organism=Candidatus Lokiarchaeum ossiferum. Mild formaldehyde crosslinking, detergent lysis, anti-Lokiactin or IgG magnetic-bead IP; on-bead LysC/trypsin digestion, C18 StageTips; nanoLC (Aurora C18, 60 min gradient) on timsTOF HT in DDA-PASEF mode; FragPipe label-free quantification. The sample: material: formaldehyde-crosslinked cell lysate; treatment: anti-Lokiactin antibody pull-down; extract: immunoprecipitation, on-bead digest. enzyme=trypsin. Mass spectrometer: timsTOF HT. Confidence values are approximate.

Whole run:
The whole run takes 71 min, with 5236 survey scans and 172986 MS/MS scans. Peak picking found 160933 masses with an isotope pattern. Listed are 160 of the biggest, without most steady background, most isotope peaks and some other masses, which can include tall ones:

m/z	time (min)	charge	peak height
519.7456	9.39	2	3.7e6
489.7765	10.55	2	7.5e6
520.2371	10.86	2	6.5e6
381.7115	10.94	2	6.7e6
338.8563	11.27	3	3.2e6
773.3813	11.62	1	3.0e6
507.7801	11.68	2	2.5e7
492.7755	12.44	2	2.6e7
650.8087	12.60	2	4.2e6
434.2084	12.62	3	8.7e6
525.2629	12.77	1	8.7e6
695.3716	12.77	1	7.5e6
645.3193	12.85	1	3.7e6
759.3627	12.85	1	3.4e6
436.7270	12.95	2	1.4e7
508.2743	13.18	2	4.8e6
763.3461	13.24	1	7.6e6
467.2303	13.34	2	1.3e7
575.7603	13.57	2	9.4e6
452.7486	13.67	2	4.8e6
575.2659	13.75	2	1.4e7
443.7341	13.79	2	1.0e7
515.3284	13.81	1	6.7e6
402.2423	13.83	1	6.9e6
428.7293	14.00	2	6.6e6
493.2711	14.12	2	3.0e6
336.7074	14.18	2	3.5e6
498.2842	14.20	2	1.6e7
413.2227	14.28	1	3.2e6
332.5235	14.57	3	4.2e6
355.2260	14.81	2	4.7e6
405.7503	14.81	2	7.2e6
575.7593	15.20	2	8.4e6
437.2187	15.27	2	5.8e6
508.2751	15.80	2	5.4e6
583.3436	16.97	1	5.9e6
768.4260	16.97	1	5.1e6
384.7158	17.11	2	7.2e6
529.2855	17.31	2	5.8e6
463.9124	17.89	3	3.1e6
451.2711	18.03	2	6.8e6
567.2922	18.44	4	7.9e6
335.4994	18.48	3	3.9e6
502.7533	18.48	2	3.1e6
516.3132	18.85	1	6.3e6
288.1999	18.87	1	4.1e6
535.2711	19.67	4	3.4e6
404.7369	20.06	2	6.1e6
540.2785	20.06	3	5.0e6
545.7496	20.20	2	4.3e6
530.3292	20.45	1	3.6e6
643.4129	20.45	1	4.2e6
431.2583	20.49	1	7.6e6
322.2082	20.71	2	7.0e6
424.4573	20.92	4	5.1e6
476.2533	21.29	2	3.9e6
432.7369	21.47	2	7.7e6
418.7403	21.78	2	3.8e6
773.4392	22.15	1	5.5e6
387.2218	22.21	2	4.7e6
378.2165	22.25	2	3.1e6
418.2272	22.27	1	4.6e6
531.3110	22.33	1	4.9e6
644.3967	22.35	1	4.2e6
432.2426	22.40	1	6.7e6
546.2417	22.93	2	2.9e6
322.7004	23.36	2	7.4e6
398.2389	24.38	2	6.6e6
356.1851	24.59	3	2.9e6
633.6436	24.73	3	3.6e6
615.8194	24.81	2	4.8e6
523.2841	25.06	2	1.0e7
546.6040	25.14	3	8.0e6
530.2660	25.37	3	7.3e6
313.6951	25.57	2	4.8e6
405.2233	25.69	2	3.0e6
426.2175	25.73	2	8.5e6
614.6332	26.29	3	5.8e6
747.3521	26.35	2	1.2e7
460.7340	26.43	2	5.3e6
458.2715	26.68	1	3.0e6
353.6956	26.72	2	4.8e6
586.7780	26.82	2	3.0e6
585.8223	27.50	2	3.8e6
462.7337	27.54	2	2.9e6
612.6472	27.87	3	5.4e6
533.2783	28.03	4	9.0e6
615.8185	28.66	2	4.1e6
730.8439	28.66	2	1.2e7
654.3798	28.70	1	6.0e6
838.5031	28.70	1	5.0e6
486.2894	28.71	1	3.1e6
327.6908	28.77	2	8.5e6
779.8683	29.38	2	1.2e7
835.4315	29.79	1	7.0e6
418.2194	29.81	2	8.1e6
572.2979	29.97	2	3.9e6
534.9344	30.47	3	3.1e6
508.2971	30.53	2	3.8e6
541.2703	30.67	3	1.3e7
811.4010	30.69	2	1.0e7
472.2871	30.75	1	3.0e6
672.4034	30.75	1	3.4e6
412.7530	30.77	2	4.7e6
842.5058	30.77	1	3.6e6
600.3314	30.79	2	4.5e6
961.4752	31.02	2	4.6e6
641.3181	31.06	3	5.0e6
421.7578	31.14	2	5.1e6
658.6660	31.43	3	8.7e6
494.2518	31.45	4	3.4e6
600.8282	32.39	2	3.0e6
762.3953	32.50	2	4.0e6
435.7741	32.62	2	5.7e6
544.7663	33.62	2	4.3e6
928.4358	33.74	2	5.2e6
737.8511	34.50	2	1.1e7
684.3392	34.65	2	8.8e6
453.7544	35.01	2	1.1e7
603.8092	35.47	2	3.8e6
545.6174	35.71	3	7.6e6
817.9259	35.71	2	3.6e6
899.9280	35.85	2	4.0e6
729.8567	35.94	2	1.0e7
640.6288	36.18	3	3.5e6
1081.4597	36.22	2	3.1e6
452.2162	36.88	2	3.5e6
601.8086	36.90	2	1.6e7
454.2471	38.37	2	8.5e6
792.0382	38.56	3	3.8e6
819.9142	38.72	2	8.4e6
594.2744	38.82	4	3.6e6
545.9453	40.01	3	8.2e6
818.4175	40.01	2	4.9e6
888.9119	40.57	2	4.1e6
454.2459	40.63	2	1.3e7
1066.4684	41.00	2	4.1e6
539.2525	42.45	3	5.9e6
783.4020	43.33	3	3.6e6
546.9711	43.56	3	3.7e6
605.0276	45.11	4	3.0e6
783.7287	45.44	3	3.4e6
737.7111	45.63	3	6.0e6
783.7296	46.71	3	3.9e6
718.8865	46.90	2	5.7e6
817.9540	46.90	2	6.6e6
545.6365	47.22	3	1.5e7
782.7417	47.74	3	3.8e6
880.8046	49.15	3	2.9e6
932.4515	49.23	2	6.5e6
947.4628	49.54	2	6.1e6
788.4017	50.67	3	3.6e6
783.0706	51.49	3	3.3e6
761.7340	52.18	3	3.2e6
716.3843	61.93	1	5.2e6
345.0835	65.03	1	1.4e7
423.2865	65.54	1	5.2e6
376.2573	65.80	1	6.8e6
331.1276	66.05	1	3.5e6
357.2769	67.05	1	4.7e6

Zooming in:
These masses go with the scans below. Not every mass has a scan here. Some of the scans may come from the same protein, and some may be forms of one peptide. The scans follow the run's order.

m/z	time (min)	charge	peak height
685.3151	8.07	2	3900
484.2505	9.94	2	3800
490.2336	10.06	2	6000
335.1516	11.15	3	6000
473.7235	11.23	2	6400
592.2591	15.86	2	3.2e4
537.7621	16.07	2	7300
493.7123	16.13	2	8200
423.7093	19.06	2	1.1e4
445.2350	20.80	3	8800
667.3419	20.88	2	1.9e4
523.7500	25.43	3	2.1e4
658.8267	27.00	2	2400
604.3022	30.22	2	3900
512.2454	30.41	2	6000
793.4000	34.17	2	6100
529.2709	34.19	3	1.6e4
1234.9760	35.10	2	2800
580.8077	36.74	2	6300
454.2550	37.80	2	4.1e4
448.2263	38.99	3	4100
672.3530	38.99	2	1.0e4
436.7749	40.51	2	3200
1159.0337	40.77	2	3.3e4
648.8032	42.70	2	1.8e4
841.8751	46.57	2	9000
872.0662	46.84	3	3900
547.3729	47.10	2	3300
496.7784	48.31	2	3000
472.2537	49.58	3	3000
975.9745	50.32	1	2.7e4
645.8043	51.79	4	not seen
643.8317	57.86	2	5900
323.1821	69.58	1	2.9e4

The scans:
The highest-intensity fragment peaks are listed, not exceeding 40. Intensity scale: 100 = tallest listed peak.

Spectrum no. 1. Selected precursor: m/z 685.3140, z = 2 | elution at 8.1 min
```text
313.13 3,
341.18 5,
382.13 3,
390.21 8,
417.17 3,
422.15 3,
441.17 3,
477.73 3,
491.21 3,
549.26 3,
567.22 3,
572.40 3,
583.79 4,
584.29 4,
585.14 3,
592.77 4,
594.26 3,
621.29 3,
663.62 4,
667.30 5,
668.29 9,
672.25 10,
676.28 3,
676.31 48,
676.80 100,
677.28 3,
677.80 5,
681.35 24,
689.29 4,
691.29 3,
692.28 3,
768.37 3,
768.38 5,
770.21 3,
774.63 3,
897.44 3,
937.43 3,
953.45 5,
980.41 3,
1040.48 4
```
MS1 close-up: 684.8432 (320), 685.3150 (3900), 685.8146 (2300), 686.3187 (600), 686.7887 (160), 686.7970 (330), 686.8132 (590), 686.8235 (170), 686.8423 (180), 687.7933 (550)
Fragment annotation: y3+ +SQR at 390.21, y5+ +GH at 584.29, y6+ +P at 681.35, y7+ +S at 768.37, y9+ +GQ at 953.45, y10+ +S at 1040.48, y11++ +G at 549.26, y12++ +S at 592.77, y13++ +G at 621.29, b5+ at 417.17, b8+ +GQS at 689.29, b11+ +PGH at 980.41, b8-NH3+ at 672.25, precursor-H2O++ at 676.31, precursor-NH3++ at 676.80
Leading candidate: QGSGSGQSPGHSQR
Confidence: 75%

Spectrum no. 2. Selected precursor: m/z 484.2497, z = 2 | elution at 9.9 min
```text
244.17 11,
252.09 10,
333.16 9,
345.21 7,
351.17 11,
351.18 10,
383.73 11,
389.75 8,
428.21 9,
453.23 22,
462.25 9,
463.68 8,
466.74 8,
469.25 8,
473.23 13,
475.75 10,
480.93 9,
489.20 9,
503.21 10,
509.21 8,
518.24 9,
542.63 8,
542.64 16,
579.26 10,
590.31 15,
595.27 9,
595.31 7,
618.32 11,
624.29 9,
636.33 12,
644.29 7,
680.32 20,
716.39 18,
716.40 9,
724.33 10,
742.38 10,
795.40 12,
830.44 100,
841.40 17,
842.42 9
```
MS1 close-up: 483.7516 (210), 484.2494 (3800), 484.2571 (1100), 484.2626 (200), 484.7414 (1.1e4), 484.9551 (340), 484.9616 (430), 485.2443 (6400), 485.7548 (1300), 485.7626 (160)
Fragment annotation: y2+ +PK at 244.17, y3+ +T at 345.21, y7+ at 716.40, y8+ +N at 830.44, b3+ +HNV at 351.17, b7+ at 724.33
Leading candidate: HNVGNTTPK
Confidence: 98%

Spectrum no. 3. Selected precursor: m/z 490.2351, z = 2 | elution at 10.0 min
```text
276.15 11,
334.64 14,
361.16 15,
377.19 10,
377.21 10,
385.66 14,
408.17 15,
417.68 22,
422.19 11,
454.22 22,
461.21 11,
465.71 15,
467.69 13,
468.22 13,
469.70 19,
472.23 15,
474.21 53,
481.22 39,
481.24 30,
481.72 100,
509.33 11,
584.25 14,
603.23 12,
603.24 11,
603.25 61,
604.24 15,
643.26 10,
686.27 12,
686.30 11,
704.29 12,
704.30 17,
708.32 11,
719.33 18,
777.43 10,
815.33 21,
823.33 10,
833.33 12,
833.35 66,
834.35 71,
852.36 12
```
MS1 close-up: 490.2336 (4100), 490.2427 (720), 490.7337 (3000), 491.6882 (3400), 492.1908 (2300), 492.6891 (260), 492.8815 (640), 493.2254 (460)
Fragment annotation: y3+ +TEK at 377.21, b4+ at 474.21, b5+ +E at 603.25, b6+ +T at 704.30, b7+ +E at 833.35, y5-NH3+ at 604.24, b6-H2O+ at 686.30, b7-H2O+ at 815.33, b7-H2O++ at 408.17, precursor-H2O++ at 481.22
Leading candidate: RMADETEK
Confidence: 90%

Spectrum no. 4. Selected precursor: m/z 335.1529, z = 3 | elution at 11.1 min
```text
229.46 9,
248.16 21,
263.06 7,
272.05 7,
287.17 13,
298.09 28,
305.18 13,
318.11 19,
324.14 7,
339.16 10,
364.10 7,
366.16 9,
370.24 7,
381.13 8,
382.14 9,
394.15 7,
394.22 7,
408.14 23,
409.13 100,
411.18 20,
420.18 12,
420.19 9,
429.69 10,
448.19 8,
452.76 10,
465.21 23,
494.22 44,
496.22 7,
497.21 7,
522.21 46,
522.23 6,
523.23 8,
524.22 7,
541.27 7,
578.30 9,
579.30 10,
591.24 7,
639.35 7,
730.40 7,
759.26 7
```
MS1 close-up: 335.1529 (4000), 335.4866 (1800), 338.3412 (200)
Fragment annotation: y2+ +TK at 248.16, y3+ +G at 305.18, y4+ +C[+57.0215] at 465.21, y5+ +I at 578.30, y4-NH3+ at 448.19, y7-NH3++ at 429.69, b3-H2O+ at 408.14, b3-NH3+ at 409.13, b4-NH3+ at 522.21, b7-H2O++ at 420.18, internal-C[+57.0215]HI at 411.18
Leading candidate: QC[+57.0215]HIC[+57.0215]GTK
Confidence: 99%

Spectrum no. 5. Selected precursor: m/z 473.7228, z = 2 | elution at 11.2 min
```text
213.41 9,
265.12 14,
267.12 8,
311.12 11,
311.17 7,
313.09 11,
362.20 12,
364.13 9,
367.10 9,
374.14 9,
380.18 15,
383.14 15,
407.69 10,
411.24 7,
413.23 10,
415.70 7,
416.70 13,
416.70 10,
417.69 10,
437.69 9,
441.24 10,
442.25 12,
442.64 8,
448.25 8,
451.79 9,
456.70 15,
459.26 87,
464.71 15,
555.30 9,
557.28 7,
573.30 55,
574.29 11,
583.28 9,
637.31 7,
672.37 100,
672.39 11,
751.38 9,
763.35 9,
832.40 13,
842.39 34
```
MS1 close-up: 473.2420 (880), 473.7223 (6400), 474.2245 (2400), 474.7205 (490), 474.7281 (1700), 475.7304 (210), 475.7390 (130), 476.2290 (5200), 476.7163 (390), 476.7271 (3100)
Fragment annotation: y3+ +QSK at 362.20, y4+ +P at 459.26, y5+ +N at 573.30, y6+ +V at 672.37, y7+ +C[+57.0215] at 832.40, y7++ at 416.70, b3+ +NC[+57.0215]V at 374.14, y4-H2O+ at 441.24, y7-H2O++ at 407.69, precursor-H2O++ at 464.71
Leading candidate: NC[+57.0215]VNPQSK
Confidence: 99%

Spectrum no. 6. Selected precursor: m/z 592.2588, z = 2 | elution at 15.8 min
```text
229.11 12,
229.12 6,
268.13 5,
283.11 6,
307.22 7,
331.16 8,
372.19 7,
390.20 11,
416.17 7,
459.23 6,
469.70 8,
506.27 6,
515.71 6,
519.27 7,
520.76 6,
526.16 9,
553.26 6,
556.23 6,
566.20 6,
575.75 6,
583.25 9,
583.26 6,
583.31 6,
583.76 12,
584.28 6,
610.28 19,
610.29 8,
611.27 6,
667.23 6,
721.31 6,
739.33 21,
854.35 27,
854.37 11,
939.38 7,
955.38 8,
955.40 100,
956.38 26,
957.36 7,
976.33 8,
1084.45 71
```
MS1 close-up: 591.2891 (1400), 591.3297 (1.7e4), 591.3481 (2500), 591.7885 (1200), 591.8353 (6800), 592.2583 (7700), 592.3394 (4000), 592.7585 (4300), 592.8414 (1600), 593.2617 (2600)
Fragment annotation: y3+ +ENK at 390.20, y4+ +Y at 553.26, y5+ +G at 610.28, y6+ +E at 739.33, y7+ +D at 854.35, y8+ +T at 955.40, y9+ +E at 1084.45, b2+ +VE at 229.12, y3-H2O+ at 372.19, y6-H2O+ at 721.31, b5-H2O+ at 556.23, precursor-H2O++ at 583.25, precursor-H2O++ iso1 at 583.76
Leading candidate: VETDEGYENK
Confidence: 99%

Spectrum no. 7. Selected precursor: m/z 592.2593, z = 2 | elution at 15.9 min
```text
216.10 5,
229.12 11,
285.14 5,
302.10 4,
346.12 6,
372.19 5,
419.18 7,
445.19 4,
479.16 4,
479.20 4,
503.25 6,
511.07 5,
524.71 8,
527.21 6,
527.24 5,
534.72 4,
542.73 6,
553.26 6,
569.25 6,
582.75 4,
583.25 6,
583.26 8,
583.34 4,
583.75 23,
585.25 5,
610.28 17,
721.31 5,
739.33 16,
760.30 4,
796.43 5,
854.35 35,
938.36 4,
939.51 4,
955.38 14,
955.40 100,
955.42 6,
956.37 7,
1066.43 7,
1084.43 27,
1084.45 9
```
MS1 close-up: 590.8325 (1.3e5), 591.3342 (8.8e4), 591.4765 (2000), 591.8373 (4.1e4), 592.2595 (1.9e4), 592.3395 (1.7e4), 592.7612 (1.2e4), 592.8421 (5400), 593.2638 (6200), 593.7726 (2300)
The same precursor as scan 6 and at about the same time. Shared peaks include that scan's b2+, y4+, y5+, y6+, y7+, y8+ and y9+.
Fragment annotation: y4+ at 553.26, y5+ +G at 610.28, y6+ +E at 739.33, y7+ +D at 854.35, y8+ +T at 955.40, y9+ +E at 1084.45, y9++ at 542.73, b2+ +VE at 229.12, b4+ +TD at 445.19, y3-H2O+ at 372.19, y6-H2O+ at 721.31, y9-H2O+ at 1066.43, precursor-H2O++ at 583.25, precursor-NH3++ at 583.75, internal-DEG at 302.10, internal-ETD at 346.12
Leading candidate: VETDEGYENK
Confidence: 99%

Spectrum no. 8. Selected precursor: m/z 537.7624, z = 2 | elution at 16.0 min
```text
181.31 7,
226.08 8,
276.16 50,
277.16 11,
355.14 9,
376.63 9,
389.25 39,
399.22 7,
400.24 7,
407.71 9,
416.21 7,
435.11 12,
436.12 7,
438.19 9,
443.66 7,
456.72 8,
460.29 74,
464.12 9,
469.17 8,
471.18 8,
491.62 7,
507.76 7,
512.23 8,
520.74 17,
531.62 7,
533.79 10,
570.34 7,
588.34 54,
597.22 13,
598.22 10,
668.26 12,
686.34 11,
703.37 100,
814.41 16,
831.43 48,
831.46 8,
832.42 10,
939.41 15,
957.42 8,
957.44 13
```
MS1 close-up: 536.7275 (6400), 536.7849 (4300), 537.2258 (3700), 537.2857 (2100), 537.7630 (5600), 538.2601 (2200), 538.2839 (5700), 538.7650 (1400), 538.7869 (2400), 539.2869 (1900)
Fragment annotation: y2+ +TR at 276.16, y3+ +L at 389.25, y4+ +A at 460.29, y5+ +Q at 588.34, y6+ +D at 703.37, y7+ +Q at 831.43, y7++ at 416.21, y5-H2O+ at 570.34, y6-NH3+ at 686.34, y7-NH3+ at 814.41, y7-NH3++ at 407.71, b2-H2O+ at 226.08, b4-H2O+ at 469.17, b5-H2O+ at 597.22, b5-NH3+ at 598.22, b6-H2O+ at 668.26
Leading candidate: ENQDQALTR
Confidence: 99%

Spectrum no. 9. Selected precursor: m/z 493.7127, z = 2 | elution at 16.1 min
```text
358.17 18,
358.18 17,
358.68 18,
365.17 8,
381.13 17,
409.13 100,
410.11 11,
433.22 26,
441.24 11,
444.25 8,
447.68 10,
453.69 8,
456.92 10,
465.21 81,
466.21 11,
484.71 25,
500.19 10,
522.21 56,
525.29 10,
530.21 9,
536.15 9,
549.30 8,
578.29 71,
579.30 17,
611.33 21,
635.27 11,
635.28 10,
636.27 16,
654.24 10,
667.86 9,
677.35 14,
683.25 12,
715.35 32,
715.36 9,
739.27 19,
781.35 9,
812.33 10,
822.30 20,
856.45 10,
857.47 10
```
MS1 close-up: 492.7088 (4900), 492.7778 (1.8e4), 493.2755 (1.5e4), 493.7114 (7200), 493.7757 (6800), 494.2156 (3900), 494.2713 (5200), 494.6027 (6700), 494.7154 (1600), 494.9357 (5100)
Fragment annotation: y4+ at 465.21, y5+ +I at 578.29, y6+ +H at 715.35, y6++ at 358.18, b3+ +[-17.0265]-QC[+57.0215]H at 409.13, b4+ +I at 522.21, b6+ +C[+57.0215]G at 739.27, b7-H2O+ at 822.30, a3+ at 381.13, precursor-H2O++ at 484.71
Leading candidate: [-17.0265]-QC[+57.0215]HIC[+57.0215]GTK
Confidence: 98%

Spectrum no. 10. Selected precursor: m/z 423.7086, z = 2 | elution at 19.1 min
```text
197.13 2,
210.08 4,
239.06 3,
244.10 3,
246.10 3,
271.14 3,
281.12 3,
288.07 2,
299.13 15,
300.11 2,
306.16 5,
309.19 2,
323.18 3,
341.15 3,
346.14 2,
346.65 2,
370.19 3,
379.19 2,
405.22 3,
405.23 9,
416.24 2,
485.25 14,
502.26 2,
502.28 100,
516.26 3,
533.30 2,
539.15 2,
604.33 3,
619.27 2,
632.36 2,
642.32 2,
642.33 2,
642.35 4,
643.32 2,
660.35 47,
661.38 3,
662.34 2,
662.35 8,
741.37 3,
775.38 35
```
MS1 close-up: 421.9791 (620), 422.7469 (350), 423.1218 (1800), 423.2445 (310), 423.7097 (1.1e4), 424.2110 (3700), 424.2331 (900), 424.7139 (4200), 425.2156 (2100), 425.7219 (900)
Fragment annotation: y2+ +MR at 306.16, y3+ +V at 405.23, y4+ +P at 502.28, y6+ +GT at 660.35, y7+ +D at 775.38, b3+ +ADG at 244.10, y4-NH3+ at 485.25, y6-H2O+ at 642.33, y6-NH3+ at 643.32, y7-H2O++ at 379.19, internal-PV at 197.13
Leading candidate: ADGTPVMR
Confidence: 99%

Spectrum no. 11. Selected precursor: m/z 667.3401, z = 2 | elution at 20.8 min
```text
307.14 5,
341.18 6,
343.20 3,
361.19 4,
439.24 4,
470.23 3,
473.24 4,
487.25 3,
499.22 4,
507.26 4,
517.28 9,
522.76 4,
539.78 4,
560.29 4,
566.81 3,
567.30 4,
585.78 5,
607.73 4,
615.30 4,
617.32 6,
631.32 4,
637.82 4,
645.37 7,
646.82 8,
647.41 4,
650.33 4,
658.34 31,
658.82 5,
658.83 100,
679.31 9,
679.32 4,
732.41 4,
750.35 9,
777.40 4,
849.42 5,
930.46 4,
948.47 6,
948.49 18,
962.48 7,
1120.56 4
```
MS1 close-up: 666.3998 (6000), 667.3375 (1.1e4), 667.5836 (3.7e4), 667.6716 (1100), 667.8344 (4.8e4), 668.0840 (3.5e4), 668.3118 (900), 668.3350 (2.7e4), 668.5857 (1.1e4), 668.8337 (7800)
Fragment annotation: y2+ +C[+57.0215]K at 307.14, y4+ +PL at 517.28, y5+ +K at 645.37, y6+ +S at 732.41, y8+ +TD at 948.49, b5+ at 487.25, y8-H2O+ at 930.46, b5-NH3+ at 470.23, b11-NH3++ at 585.78, precursor-H2O++ at 658.34, precursor-NH3++ at 658.83
Leading candidate: QSGITDSKPLC[+57.0215]K
Confidence: 99%

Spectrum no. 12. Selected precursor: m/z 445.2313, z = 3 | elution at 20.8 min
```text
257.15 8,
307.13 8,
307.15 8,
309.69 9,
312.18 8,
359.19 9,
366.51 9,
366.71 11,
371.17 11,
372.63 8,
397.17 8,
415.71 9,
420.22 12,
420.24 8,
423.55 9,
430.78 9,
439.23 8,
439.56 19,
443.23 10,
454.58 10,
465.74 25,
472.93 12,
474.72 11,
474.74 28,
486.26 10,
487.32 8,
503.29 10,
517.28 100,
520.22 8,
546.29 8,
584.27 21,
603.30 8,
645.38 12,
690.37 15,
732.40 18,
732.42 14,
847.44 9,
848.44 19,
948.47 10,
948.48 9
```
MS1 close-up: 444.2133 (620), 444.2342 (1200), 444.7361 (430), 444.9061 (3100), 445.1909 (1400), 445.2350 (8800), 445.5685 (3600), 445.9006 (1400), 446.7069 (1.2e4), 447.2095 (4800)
The same neutral mass as scan 11, at another charge and at about the same time. The peaks in common include that scan's y2+, y4+, y5+, y6+ and y8+.
Fragment annotation: y2+ +C[+57.0215]K at 307.15, y3+ +L at 420.22, y4+ +P at 517.28, y5+ +K at 645.38, y6+ +S at 732.40, y6++ at 366.71, y7+ +D at 847.44, y8+ +T at 948.48, y8++ at 474.74, y11++ +SGI at 603.30, y7-NH3++ at 415.71, y8-H2O++ at 465.74, b6-H2O+ at 584.27, precursor-H2O+++ at 439.23, precursor-NH3+++ at 439.56, internal-PLC[+57.0215] at 371.17
Leading candidate: QSGITDSKPLC[+57.0215]K
Confidence: 99%

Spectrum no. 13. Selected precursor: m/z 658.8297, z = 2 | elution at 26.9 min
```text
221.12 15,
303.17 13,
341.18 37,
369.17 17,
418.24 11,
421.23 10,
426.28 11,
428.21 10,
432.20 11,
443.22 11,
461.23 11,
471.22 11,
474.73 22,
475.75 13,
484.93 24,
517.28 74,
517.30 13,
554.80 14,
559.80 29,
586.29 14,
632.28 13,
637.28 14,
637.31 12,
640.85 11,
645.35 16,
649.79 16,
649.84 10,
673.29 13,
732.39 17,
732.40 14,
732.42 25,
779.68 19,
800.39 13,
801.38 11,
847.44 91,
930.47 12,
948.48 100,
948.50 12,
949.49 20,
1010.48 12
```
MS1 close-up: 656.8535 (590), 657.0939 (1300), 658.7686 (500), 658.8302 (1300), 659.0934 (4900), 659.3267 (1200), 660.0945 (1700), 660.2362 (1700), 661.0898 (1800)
Against scan 11, the neutral mass is about 17.02 Da lighter. The peaks in common include that scan's y4+, y6+ and y8+.
Fragment annotation: y4+ at 517.28, y6+ +SK at 732.42, y7+ +D at 847.44, y8+ +T at 948.48, y10++ +GI at 559.80, b4+ at 369.17, b8+ at 800.39, y8-H2O+ at 930.47, internal-SKPL at 426.28, internal-DSKP at 428.21
Leading candidate: [-17.0265]-QSGITDSKPLC[+57.0215]K
Confidence: 90%

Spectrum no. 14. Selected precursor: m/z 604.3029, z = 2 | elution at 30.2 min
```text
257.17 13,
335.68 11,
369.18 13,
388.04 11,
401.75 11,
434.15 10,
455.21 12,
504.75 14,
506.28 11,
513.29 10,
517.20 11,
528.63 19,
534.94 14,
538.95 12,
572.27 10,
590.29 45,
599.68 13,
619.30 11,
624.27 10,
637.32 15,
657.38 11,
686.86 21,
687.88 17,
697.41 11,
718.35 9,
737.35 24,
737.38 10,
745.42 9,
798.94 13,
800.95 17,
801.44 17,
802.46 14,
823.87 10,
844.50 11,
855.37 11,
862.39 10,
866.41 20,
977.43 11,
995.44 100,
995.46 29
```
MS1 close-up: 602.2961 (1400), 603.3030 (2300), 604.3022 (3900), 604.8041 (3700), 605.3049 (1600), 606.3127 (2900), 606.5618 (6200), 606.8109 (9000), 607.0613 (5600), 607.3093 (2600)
Fragment annotation: y6+ at 590.29, y7+ +F at 737.35, y7++ at 369.18, y8+ +E at 866.41, y9+ +E at 995.44, y9-H2O+ at 977.43
Leading candidate: IVEEFGADTAR
Confidence: 90%

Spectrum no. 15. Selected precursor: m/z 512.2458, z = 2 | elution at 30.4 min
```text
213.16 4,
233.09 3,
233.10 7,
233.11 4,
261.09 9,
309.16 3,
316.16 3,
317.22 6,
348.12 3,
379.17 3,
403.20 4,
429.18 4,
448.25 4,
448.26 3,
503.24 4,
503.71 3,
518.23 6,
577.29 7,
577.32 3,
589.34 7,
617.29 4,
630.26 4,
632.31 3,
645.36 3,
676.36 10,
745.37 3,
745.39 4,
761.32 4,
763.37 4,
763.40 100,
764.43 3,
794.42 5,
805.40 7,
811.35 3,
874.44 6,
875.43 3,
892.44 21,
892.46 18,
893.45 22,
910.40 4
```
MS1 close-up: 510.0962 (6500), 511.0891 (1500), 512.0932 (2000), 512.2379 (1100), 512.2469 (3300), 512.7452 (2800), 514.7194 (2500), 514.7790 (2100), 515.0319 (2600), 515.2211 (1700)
Fragment annotation: y3+ +AVK at 317.22, y4+ +M at 448.26, y5+ +E at 577.29, y6+ +V at 676.36, y7+ +S at 763.40, y8+ +E at 892.44, b2+ +ME at 261.09, b3+ +S at 348.12, y7-H2O+ at 745.39, y8-H2O+ at 874.44, y8-NH3+ at 875.43, b4-H2O+ at 429.18, a2+ at 233.10, precursor-H2O++ at 503.24
Leading candidate: MESVEMAVK
Confidence: 99%

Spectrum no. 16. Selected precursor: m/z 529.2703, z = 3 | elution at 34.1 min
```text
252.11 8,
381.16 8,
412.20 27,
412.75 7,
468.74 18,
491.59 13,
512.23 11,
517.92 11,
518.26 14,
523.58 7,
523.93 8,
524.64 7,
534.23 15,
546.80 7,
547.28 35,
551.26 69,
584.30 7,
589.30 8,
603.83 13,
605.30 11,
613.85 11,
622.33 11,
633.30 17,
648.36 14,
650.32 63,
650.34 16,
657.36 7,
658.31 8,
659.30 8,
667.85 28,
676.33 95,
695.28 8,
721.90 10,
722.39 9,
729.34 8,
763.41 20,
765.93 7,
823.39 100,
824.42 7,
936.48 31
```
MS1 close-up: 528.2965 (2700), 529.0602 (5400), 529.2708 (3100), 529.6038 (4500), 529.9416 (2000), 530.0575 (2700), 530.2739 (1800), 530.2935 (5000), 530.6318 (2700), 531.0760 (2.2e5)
Fragment annotation: y4+ at 547.28, y5+ +E at 676.33, y6+ +F at 823.39, y6++ at 412.20, y7+ +L at 936.48, y7++ at 468.74, y11++ at 667.85, b2+ +NH at 252.11, b3+ +E at 381.16, b5+ +IG at 551.26, b6+ +V at 650.32, b7+ +L at 763.41, y5-H2O+ at 658.31, y5-NH3+ at 659.30, b5-NH3+ at 534.23, b6-NH3+ at 633.30
Leading candidate: NHEIGVLFEERDK
Confidence: 99%

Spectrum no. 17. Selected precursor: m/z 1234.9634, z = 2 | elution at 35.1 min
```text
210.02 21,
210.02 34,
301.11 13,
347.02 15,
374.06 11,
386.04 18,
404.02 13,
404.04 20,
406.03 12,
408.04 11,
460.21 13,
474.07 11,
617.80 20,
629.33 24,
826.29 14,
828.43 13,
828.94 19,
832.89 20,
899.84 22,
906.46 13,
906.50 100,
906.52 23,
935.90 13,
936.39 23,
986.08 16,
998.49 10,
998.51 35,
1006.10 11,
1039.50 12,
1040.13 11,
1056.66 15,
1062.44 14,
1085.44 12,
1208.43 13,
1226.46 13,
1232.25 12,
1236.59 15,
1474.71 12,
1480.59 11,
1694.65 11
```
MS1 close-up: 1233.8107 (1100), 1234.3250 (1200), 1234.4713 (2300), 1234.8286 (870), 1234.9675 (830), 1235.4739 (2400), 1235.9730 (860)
Fragment annotation: y14+ at 1694.65, b3+ +EGN at 301.11
Leading candidate: EGNWTGEYNMETETC[+57.0215]NTC[+57.0215]GSK selected as M+1
Confidence: 30%
Also possible: EGN[+0.9840]WTGEYNMETETC[+57.0215]NTC[+57.0215]GSK 15%; EGNWTGEYN[+0.9840]METETC[+57.0215]NTC[+57.0215]GSK 5%; EGNWTGEYNMETETC[+57.0215]N[+0.9840]TC[+57.0215]GSK 5%

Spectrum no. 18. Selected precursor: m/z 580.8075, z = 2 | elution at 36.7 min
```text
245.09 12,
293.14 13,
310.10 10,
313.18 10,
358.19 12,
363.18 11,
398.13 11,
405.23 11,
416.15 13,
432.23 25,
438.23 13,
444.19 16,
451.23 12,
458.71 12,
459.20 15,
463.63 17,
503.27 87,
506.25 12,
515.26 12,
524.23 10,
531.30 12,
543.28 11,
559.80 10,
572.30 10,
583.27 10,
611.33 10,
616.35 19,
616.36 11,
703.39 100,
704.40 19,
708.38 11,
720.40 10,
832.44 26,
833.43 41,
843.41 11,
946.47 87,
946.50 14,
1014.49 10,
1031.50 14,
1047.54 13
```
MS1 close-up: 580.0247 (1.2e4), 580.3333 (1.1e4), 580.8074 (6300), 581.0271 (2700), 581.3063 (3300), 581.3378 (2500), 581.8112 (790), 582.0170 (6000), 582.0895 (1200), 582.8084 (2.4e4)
Fragment annotation: y3+ +AWR at 432.23, y4+ +A at 503.27, y5+ +I at 616.36, y6+ +S at 703.39, y7+ +E at 832.44, y8+ +N at 946.47, y9+ +T at 1047.54, y9-H2O++ at 515.26, precursor-NH3++ at 572.30
Leading candidate: LTNESIAAWR
Confidence: 99%

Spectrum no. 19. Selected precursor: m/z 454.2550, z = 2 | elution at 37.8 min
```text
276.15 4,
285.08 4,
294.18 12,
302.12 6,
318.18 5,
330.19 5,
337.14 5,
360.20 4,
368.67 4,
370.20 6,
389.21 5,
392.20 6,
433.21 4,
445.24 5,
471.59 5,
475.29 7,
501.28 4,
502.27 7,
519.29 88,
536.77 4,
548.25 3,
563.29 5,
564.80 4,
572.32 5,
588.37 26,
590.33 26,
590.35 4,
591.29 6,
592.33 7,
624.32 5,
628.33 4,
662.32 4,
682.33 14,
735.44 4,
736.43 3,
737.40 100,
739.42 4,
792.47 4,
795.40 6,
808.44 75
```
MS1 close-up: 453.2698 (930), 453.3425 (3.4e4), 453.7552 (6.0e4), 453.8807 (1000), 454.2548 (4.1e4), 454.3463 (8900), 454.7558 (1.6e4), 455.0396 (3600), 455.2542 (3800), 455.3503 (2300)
Fragment annotation: y2+ +FK at 294.18, y4+ +PQ at 519.29, y5+ +A at 590.33, y6+ +F at 737.40, y7+ +A at 808.44, b3+ +VAF at 318.18, y4-H2O+ at 501.28, y4-NH3+ at 502.27
Leading candidate: VAFAPQFK
Confidence: 99%
Apparently also in the isolation window: NGFIQSLK/2 at m/z 453.76, with y4+ at 475.29, y5+ at 588.37, y6+ at 735.44, y7+ at 792.47

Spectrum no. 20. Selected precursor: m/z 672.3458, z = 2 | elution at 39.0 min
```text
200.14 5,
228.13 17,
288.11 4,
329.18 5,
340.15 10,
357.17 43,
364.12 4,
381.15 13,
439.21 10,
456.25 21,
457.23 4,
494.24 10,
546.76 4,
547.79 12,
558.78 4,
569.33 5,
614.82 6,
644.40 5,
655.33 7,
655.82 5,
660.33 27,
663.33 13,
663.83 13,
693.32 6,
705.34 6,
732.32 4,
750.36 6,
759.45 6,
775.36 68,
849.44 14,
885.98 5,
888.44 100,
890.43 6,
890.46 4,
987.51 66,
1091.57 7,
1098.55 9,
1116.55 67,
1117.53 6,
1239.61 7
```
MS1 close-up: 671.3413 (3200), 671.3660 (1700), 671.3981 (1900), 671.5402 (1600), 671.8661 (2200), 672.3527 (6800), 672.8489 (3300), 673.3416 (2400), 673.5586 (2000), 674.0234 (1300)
Fragment annotation: y7+ at 849.44, y9+ +EI at 1091.57, y10++ +H at 614.82, b3+ +NHE at 381.15, b4+ +I at 494.24, b3-NH3+ at 364.12, precursor-NH3++ at 663.33
Leading candidate: NHEIGVLFEER selected as M+1
Confidence: 75%

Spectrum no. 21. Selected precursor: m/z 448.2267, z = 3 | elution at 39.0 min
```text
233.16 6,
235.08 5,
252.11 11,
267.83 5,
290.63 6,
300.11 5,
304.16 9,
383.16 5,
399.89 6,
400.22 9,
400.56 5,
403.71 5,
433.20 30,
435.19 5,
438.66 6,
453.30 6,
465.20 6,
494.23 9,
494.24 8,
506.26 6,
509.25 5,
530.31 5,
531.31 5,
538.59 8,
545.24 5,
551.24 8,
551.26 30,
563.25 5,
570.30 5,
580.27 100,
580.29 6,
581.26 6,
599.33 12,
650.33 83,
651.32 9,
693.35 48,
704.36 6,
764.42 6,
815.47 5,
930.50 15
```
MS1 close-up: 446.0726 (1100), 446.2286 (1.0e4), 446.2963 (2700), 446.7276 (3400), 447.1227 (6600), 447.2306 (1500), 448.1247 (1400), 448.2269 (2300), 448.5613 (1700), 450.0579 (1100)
Relative to scan 16, the neutral mass is about 243.13 Da lighter. The peaks in common include scan 16's b2+, b5+ and b6+. Shifted by that mass: scan 16's y4+ to 304.16 (y2+ here), y5+ to 433.20 (y3+ here), y6+ to 580.27 (y4+ here), y7+ to 693.35 (y5+ here).
Fragment annotation: y2+ +ER at 304.16, y3+ +E at 433.20, y4+ +F at 580.27, y5+ +L at 693.35, b2+ +NH at 252.11, b4+ +EI at 494.24, b5+ +G at 551.26, b6+ +V at 650.33, y4-NH3+ at 563.25, b2-NH3+ at 235.08
Leading candidate: NHEIGVLFEER
Confidence: 99%

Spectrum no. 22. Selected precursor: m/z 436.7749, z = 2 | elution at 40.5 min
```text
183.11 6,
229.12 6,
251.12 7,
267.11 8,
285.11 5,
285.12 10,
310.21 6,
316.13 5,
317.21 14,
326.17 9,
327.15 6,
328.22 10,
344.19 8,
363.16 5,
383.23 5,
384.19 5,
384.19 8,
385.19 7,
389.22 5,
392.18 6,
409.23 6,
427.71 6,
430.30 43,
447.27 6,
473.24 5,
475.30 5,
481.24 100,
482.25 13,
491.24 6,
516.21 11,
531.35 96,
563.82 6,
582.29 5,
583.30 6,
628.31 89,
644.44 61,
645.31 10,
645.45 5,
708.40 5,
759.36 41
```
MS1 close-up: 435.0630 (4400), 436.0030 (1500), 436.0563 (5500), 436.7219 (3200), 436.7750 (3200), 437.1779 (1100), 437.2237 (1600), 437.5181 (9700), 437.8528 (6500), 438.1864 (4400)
Fragment annotation: y3+ +LGK at 317.21, y4+ +I at 430.30, y5+ +T at 531.35, y6+ +I at 644.44, b2+ +EV at 229.12, internal-ITI at 328.22
Leading candidate: EVITILGK
Confidence: 95%

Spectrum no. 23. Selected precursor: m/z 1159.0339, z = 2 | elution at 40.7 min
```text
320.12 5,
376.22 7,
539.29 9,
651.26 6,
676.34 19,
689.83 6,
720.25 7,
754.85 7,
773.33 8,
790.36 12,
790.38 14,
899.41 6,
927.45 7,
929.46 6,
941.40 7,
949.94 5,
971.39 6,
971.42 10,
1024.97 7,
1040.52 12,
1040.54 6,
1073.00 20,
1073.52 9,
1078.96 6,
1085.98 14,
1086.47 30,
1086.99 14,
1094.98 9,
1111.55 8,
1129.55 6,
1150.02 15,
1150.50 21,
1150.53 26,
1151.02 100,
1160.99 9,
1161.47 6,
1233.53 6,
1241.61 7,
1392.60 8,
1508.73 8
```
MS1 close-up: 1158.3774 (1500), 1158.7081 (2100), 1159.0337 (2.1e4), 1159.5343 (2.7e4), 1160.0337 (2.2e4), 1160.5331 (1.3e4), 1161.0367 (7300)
Fragment annotation: y3+ +TQK at 376.22, y4+ +Y at 539.29, y5+ +H at 676.34, y6+ +N at 790.38, y7+ +H at 927.45, y8+ +L at 1040.52, y9+ +A at 1111.55, y12+ +MHE at 1508.73, y12++ at 754.85, b16++ at 971.42, b18++ +TQ at 1085.98, precursor-H2O++ at 1150.02, precursor-NH3++ at 1150.50, b18++ iso1 at 1086.47
Leading candidate: DVFTC[+57.0215]SVMHEALHNHYTQK
Confidence: 99%

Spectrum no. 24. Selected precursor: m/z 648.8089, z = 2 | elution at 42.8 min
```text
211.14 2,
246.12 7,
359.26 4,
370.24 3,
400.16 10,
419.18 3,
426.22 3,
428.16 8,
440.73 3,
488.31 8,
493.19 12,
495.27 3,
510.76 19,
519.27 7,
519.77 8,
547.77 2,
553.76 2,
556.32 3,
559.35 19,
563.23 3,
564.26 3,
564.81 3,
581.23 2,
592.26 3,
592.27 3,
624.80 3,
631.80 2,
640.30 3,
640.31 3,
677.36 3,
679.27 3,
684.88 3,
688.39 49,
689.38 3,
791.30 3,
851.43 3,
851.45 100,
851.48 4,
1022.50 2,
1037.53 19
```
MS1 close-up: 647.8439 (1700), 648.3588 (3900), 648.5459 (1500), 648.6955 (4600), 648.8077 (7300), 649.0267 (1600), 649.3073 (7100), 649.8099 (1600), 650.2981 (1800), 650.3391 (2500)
Fragment annotation: y3+ +VIK at 359.26, y4+ +E at 488.31, y5+ +A at 559.35, y6+ +E at 688.39, y7+ +Y at 851.45, y7++ at 426.22, y8+ +W at 1037.53, y8++ at 519.27, y8-NH3++ at 510.76, b4-H2O+ at 428.16, b7-H2O+ at 791.30, precursor-NH3++ at 640.30, internal-YEAE at 493.19, y8++ iso1 at 519.77
Leading candidate: DGSWYEAEVIK
Confidence: 99%

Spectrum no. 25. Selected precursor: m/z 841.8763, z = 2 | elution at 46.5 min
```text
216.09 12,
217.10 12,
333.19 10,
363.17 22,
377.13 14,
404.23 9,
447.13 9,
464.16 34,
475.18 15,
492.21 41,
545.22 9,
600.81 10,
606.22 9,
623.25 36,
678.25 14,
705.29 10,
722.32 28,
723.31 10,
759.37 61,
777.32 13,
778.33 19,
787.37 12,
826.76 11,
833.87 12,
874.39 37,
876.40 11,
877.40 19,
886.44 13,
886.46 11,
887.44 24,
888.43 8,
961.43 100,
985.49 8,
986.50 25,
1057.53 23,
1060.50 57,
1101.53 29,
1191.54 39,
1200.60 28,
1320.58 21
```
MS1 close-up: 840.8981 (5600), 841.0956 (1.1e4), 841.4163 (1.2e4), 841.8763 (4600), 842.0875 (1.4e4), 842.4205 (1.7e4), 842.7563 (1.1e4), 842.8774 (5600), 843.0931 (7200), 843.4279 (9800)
Fragment annotation: y3+ +AWK at 404.23, y6+ +PEE at 759.37, y7+ +D at 874.39, y8+ +S at 961.43, y9+ +V at 1060.50, y10+ +M at 1191.54, y11+ +E at 1320.58, b3+ +TNF at 363.17, b4+ +E at 492.21, b5+ +M at 623.25, b6+ +V at 722.32, b4-NH3+ at 475.18, b5-NH3+ at 606.22, b6-NH3+ at 705.29
Leading candidate: TNFEMVSDPEEAWK
Confidence: 99%

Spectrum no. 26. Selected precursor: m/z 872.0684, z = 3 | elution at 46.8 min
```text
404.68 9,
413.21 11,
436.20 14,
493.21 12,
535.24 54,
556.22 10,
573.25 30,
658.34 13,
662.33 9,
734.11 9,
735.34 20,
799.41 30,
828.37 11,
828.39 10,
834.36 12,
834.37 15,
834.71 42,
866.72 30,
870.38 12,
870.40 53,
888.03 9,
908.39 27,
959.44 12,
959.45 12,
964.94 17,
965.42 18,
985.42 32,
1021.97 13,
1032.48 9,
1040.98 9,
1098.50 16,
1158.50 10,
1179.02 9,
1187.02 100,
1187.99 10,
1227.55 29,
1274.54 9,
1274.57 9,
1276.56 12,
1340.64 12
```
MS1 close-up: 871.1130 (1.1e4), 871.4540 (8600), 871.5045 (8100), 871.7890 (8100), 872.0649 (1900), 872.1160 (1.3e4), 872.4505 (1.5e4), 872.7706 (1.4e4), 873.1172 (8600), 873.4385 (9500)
Fragment annotation: y4+ at 535.24, y7+ +PTH at 870.40, y8+ +D at 985.42, y8++ at 493.21, y9+ +L at 1098.50, y10+ +E at 1227.55, y11+ +I at 1340.64, y12++ +E at 735.34, y14++ +GE at 828.37, y15++ +C[+57.0215] at 908.39, y16++ +I at 964.94, y19++ +NC[+57.0215]I at 1158.50, y20++ +G at 1187.02, y21+++ +Q at 834.37, b4+ at 413.21, b5+ +C[+57.0215] at 573.25, b7+ +II at 799.41, b8+ +C[+57.0215] at 959.44, b11+ +GEE at 1274.54, b5-NH3+ at 556.22, y21+++ iso1 at 834.71
Leading candidate: IQGNC[+57.0215]IIC[+57.0215]GEEIELDPTHPMC[+57.0215]K
Confidence: 99%

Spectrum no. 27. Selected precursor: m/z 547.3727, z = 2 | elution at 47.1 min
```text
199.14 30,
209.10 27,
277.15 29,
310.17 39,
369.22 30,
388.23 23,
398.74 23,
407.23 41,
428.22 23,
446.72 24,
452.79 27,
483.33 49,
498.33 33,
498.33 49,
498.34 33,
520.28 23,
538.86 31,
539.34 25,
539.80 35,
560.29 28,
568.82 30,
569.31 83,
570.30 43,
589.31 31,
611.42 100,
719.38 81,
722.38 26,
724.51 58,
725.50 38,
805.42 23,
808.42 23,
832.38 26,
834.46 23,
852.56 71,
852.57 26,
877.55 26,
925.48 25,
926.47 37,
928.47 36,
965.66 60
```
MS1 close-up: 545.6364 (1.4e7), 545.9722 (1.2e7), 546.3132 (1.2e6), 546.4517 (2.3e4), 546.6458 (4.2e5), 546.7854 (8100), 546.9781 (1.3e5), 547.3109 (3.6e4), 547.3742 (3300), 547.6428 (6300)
Fragment annotation: y4+ at 498.34, y5+ +I at 611.42, y6+ +L at 724.51, y7+ +Q at 852.57, y8+ +I at 965.66, b4+ at 483.33, precursor-NH3++ at 538.86
Leading candidate: KIQLIIPIR
Confidence: 98%

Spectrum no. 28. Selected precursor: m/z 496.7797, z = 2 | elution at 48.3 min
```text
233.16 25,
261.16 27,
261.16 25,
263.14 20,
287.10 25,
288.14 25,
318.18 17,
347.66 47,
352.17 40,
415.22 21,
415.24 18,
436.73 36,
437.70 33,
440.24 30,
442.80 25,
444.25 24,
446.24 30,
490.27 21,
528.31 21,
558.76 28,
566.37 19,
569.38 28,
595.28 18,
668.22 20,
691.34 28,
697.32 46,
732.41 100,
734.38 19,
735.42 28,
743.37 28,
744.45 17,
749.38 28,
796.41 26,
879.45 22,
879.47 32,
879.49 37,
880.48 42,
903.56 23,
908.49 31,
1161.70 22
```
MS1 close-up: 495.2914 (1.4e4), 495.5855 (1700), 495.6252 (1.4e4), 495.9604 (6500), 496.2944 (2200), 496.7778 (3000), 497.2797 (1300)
Fragment annotation: y4+ at 415.22, y5+ +L at 528.31, y8+ +FGF at 879.47, y8++ at 440.24, b2+ +IF at 261.16, b3+ +G at 318.18, b7+ at 732.41, a2+ at 233.16
Leading candidate: IFGFLPGNK
Confidence: 99%

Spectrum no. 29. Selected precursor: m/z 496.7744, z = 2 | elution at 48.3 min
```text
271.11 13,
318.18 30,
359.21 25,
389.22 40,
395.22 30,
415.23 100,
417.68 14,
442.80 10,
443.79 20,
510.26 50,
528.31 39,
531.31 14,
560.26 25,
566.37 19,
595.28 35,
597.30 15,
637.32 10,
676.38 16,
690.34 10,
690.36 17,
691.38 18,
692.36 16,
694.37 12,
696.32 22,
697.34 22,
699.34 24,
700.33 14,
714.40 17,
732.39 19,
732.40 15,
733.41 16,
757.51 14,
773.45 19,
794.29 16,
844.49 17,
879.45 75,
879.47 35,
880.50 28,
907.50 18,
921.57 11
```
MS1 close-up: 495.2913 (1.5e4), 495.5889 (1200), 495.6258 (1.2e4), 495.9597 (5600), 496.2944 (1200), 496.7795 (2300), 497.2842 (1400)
Same precursor as scan 28 and at about the same time. Recurring here: scan 28's b3+, b7+, y4+, y5+ and y8+.
Fragment annotation: y4+ at 415.23, y5+ +L at 528.31, y7+ +GF at 732.39, y8+ +F at 879.47, b3+ +IFG at 318.18, b7+ at 732.40, b7-H2O+ at 714.40
Leading candidate: IFGFLPGNK
Confidence: 90%

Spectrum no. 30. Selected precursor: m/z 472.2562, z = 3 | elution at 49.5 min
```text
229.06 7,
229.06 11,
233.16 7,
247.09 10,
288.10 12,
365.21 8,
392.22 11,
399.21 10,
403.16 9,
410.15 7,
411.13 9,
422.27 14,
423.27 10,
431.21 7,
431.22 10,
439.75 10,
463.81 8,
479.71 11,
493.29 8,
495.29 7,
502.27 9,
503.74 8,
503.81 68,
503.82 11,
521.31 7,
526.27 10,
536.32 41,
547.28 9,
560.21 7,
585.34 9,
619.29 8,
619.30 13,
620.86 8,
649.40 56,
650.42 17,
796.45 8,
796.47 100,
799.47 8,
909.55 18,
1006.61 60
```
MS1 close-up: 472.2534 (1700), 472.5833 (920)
Fragment annotation: y3+ +FKK at 422.27, y4+ +N at 536.32, y5+ +I at 649.40, y6+ +F at 796.47, y7+ +L at 909.55, y8+ +P at 1006.61, y8++ at 503.81, y9++ +Y at 585.34, b5+ at 619.29, y8-NH3++ at 495.29, b2-NH3+ at 229.06
Leading candidate: MNYPLFINFKK
Confidence: 99%

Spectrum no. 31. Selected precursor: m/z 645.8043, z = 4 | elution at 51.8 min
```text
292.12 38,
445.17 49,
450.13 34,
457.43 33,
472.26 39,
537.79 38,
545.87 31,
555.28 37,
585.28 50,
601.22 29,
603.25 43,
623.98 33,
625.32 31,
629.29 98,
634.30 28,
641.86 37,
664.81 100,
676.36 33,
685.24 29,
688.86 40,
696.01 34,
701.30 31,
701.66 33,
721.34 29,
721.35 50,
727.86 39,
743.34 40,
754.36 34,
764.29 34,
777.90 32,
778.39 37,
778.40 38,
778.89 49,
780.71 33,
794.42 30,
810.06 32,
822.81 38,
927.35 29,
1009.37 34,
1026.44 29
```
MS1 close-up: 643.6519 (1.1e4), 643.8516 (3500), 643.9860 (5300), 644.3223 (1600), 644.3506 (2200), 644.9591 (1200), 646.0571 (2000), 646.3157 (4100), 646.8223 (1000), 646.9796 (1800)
Fragment annotation: y11++ at 629.29, y12++ +A at 664.81, y13++ +L at 721.35, y14++ +I at 777.90, y20++++ at 585.28, b5+ at 601.22, b6+ +Y at 764.29, b7+ +Y at 927.35, y14++ iso1 at 778.40
Leading candidate: NQDQDYYVILAMDGETFGHHVK
Confidence: 90%

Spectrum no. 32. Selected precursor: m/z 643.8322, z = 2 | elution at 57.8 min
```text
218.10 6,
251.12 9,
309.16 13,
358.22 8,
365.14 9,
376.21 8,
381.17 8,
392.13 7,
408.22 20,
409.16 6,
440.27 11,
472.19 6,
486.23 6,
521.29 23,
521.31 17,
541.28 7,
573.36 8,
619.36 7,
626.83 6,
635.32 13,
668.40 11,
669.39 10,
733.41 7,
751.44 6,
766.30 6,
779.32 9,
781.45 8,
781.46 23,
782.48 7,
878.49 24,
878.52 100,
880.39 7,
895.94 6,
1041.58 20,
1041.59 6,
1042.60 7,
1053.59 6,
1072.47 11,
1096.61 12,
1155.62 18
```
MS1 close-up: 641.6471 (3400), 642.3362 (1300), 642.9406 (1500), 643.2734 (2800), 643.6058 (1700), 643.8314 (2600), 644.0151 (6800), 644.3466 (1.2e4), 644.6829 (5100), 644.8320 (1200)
Against scan 30, the neutral mass is about 128.10 Da lighter. Shifted by that mass, divided by the ion's charge: scan 30's y4+ to 408.22 (y3+ here), y5+ to 521.31 (y4+ here), y7+ to 781.46 (y6+ here), y8+ to 878.52 (y7+ here), y9++ to 521.29 (y8++ here).
Fragment annotation: y3+ +NFK at 408.22, y4+ +I at 521.31, y6+ +LF at 781.46, y7+ +P at 878.52, y8+ +Y at 1041.58, y8++ at 521.29, y9+ +N at 1155.62, b3+ +MNY at 409.16, b3-NH3+ at 392.13, a2+ at 218.10, precursor-NH3++ at 635.32
Leading candidate: MNYPLFINFK
Confidence: 99%

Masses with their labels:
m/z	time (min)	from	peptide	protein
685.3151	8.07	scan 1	QGSGSGQSPGHSQR (uncertain)	-
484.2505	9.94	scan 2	HNVGNTTPK	Uncharacterized protein (A0ABY6HND5)
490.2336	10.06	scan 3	RMADETEK	Leucine--tRNA ligase (A0ABY6HPU6)
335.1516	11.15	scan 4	QC[+57.0215]HIC[+57.0215]GTK	Phospholipase D-like domain-containing protein (A0ABY6HNF3)
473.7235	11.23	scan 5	NC[+57.0215]VNPQSK	Ribosome maturation protein SDO1 (A0ABY6HV81)
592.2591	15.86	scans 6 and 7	VETDEGYENK	Phospholipase D-like domain-containing protein (A0ABY6HNF3)
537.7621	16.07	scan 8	ENQDQALTR	Ribosome maturation protein SDO1 (A0ABY6HV81)
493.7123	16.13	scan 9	[-17.0265]-QC[+57.0215]HIC[+57.0215]GTK	Phospholipase D-like domain-containing protein (A0ABY6HNF3)
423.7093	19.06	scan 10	ADGTPVMR	LURP-one-related family protein (A0ABY6HQ68)
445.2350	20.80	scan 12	QSGITDSKPLC[+57.0215]K	Phospholipase D-like domain-containing protein (A0ABY6HNF3)
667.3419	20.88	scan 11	QSGITDSKPLC[+57.0215]K	Phospholipase D-like domain-containing protein (A0ABY6HNF3)
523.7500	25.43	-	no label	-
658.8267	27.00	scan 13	[-17.0265]-QSGITDSKPLC[+57.0215]K	Phospholipase D-like domain-containing protein (A0ABY6HNF3)
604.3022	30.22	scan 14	IVEEFGADTAR	Leucine--tRNA ligase (A0ABY6HPU6)
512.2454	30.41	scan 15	MESVEMAVK	Ribosome maturation protein SDO1 (A0ABY6HV81)
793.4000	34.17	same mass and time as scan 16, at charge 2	NHEIGVLFEERDK	Phospholipase D-like domain-containing protein (A0ABY6HNF3)
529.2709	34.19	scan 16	NHEIGVLFEERDK	Phospholipase D-like domain-containing protein (A0ABY6HNF3)
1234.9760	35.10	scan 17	EGNWTGEYNMETETC[+57.0215]NTC[+57.0215]GSK selected as M+1 (only a guess)	Leucine--tRNA ligase (A0ABY6HPU6), if the peptide is right
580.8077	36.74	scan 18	LTNESIAAWR	Uncharacterized protein (A0ABY6HND5)
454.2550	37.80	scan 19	VAFAPQFK	LURP-one-related family protein (A0ABY6HQ68)
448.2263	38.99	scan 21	NHEIGVLFEER	Phospholipase D-like domain-containing protein (A0ABY6HNF3)
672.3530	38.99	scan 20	NHEIGVLFEER selected as M+1 (uncertain)	Phospholipase D-like domain-containing protein (A0ABY6HNF3), if the peptide is right
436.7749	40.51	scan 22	EVITILGK	Chemotaxis protein CheA (A0ABY6HMG2)
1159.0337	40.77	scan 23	DVFTC[+57.0215]SVMHEALHNHYTQK	-
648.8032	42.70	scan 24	DGSWYEAEVIK	Phospholipase D-like domain-containing protein (A0ABY6HNF3)
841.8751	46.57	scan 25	TNFEMVSDPEEAWK	Ribosome maturation protein SDO1 (A0ABY6HV81)
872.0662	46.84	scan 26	IQGNC[+57.0215]IIC[+57.0215]GEEIELDPTHPMC[+57.0215]K	Phospholipase D-like domain-containing protein (A0ABY6HNF3)
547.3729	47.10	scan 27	KIQLIIPIR	Ribosome maturation protein SDO1 (A0ABY6HV81)
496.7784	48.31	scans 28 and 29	IFGFLPGNK	Uncharacterized protein (A0ABY6HND5)
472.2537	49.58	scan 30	MNYPLFINFKK	LURP-one-related family protein (A0ABY6HQ68)
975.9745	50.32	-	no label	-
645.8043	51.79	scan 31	NQDQDYYVILAMDGETFGHHVK	Glycoside hydrolase family 57 N-terminal domain-containing protein (A0ABY6HV39)
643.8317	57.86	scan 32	MNYPLFINFK	LURP-one-related family protein (A0ABY6HQ68)
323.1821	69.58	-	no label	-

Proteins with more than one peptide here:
- Scans 2, 18, 28 and 29: 3 peptides of Uncharacterized protein (NEF87_001313, A0ABY6HND5). These scans cover residues 8-16, 41-50 and 109-117 of its 152 residues.
- Scans 3 and 14: 2 peptides of Leucine--tRNA ligase (NEF87_001823, A0ABY6HPU6). These scans cover residues 294-301 and 636-646 of its 938 residues. Scan 17 may belong here too.
- Scans 4, 6, 7, 9, 11, 12, 13, 16, 21, 24 and 26: 7 peptides of Phospholipase D-like domain-containing protein (NEF87_000212, A0ABY6HNF3). These scans cover residues 118-130, 186-195, 206-216, 238-259 and 276-295 of its 301 residues. Scan 20 may belong here too.
- Scans 5, 8, 15, 25 and 27: 5 peptides of Ribosome maturation protein SDO1 (NEF87_002552, A0ABY6HV81). These scans cover residues 27-40, 52-60, 142-149 and 184-201 of its 264 residues.
- Scans 10, 19, 30 and 32: 4 peptides of LURP-one-related family protein (NEF87_001768, A0ABY6HQ68). These scans cover residues 1-19 and 139-146 of its 189 residues.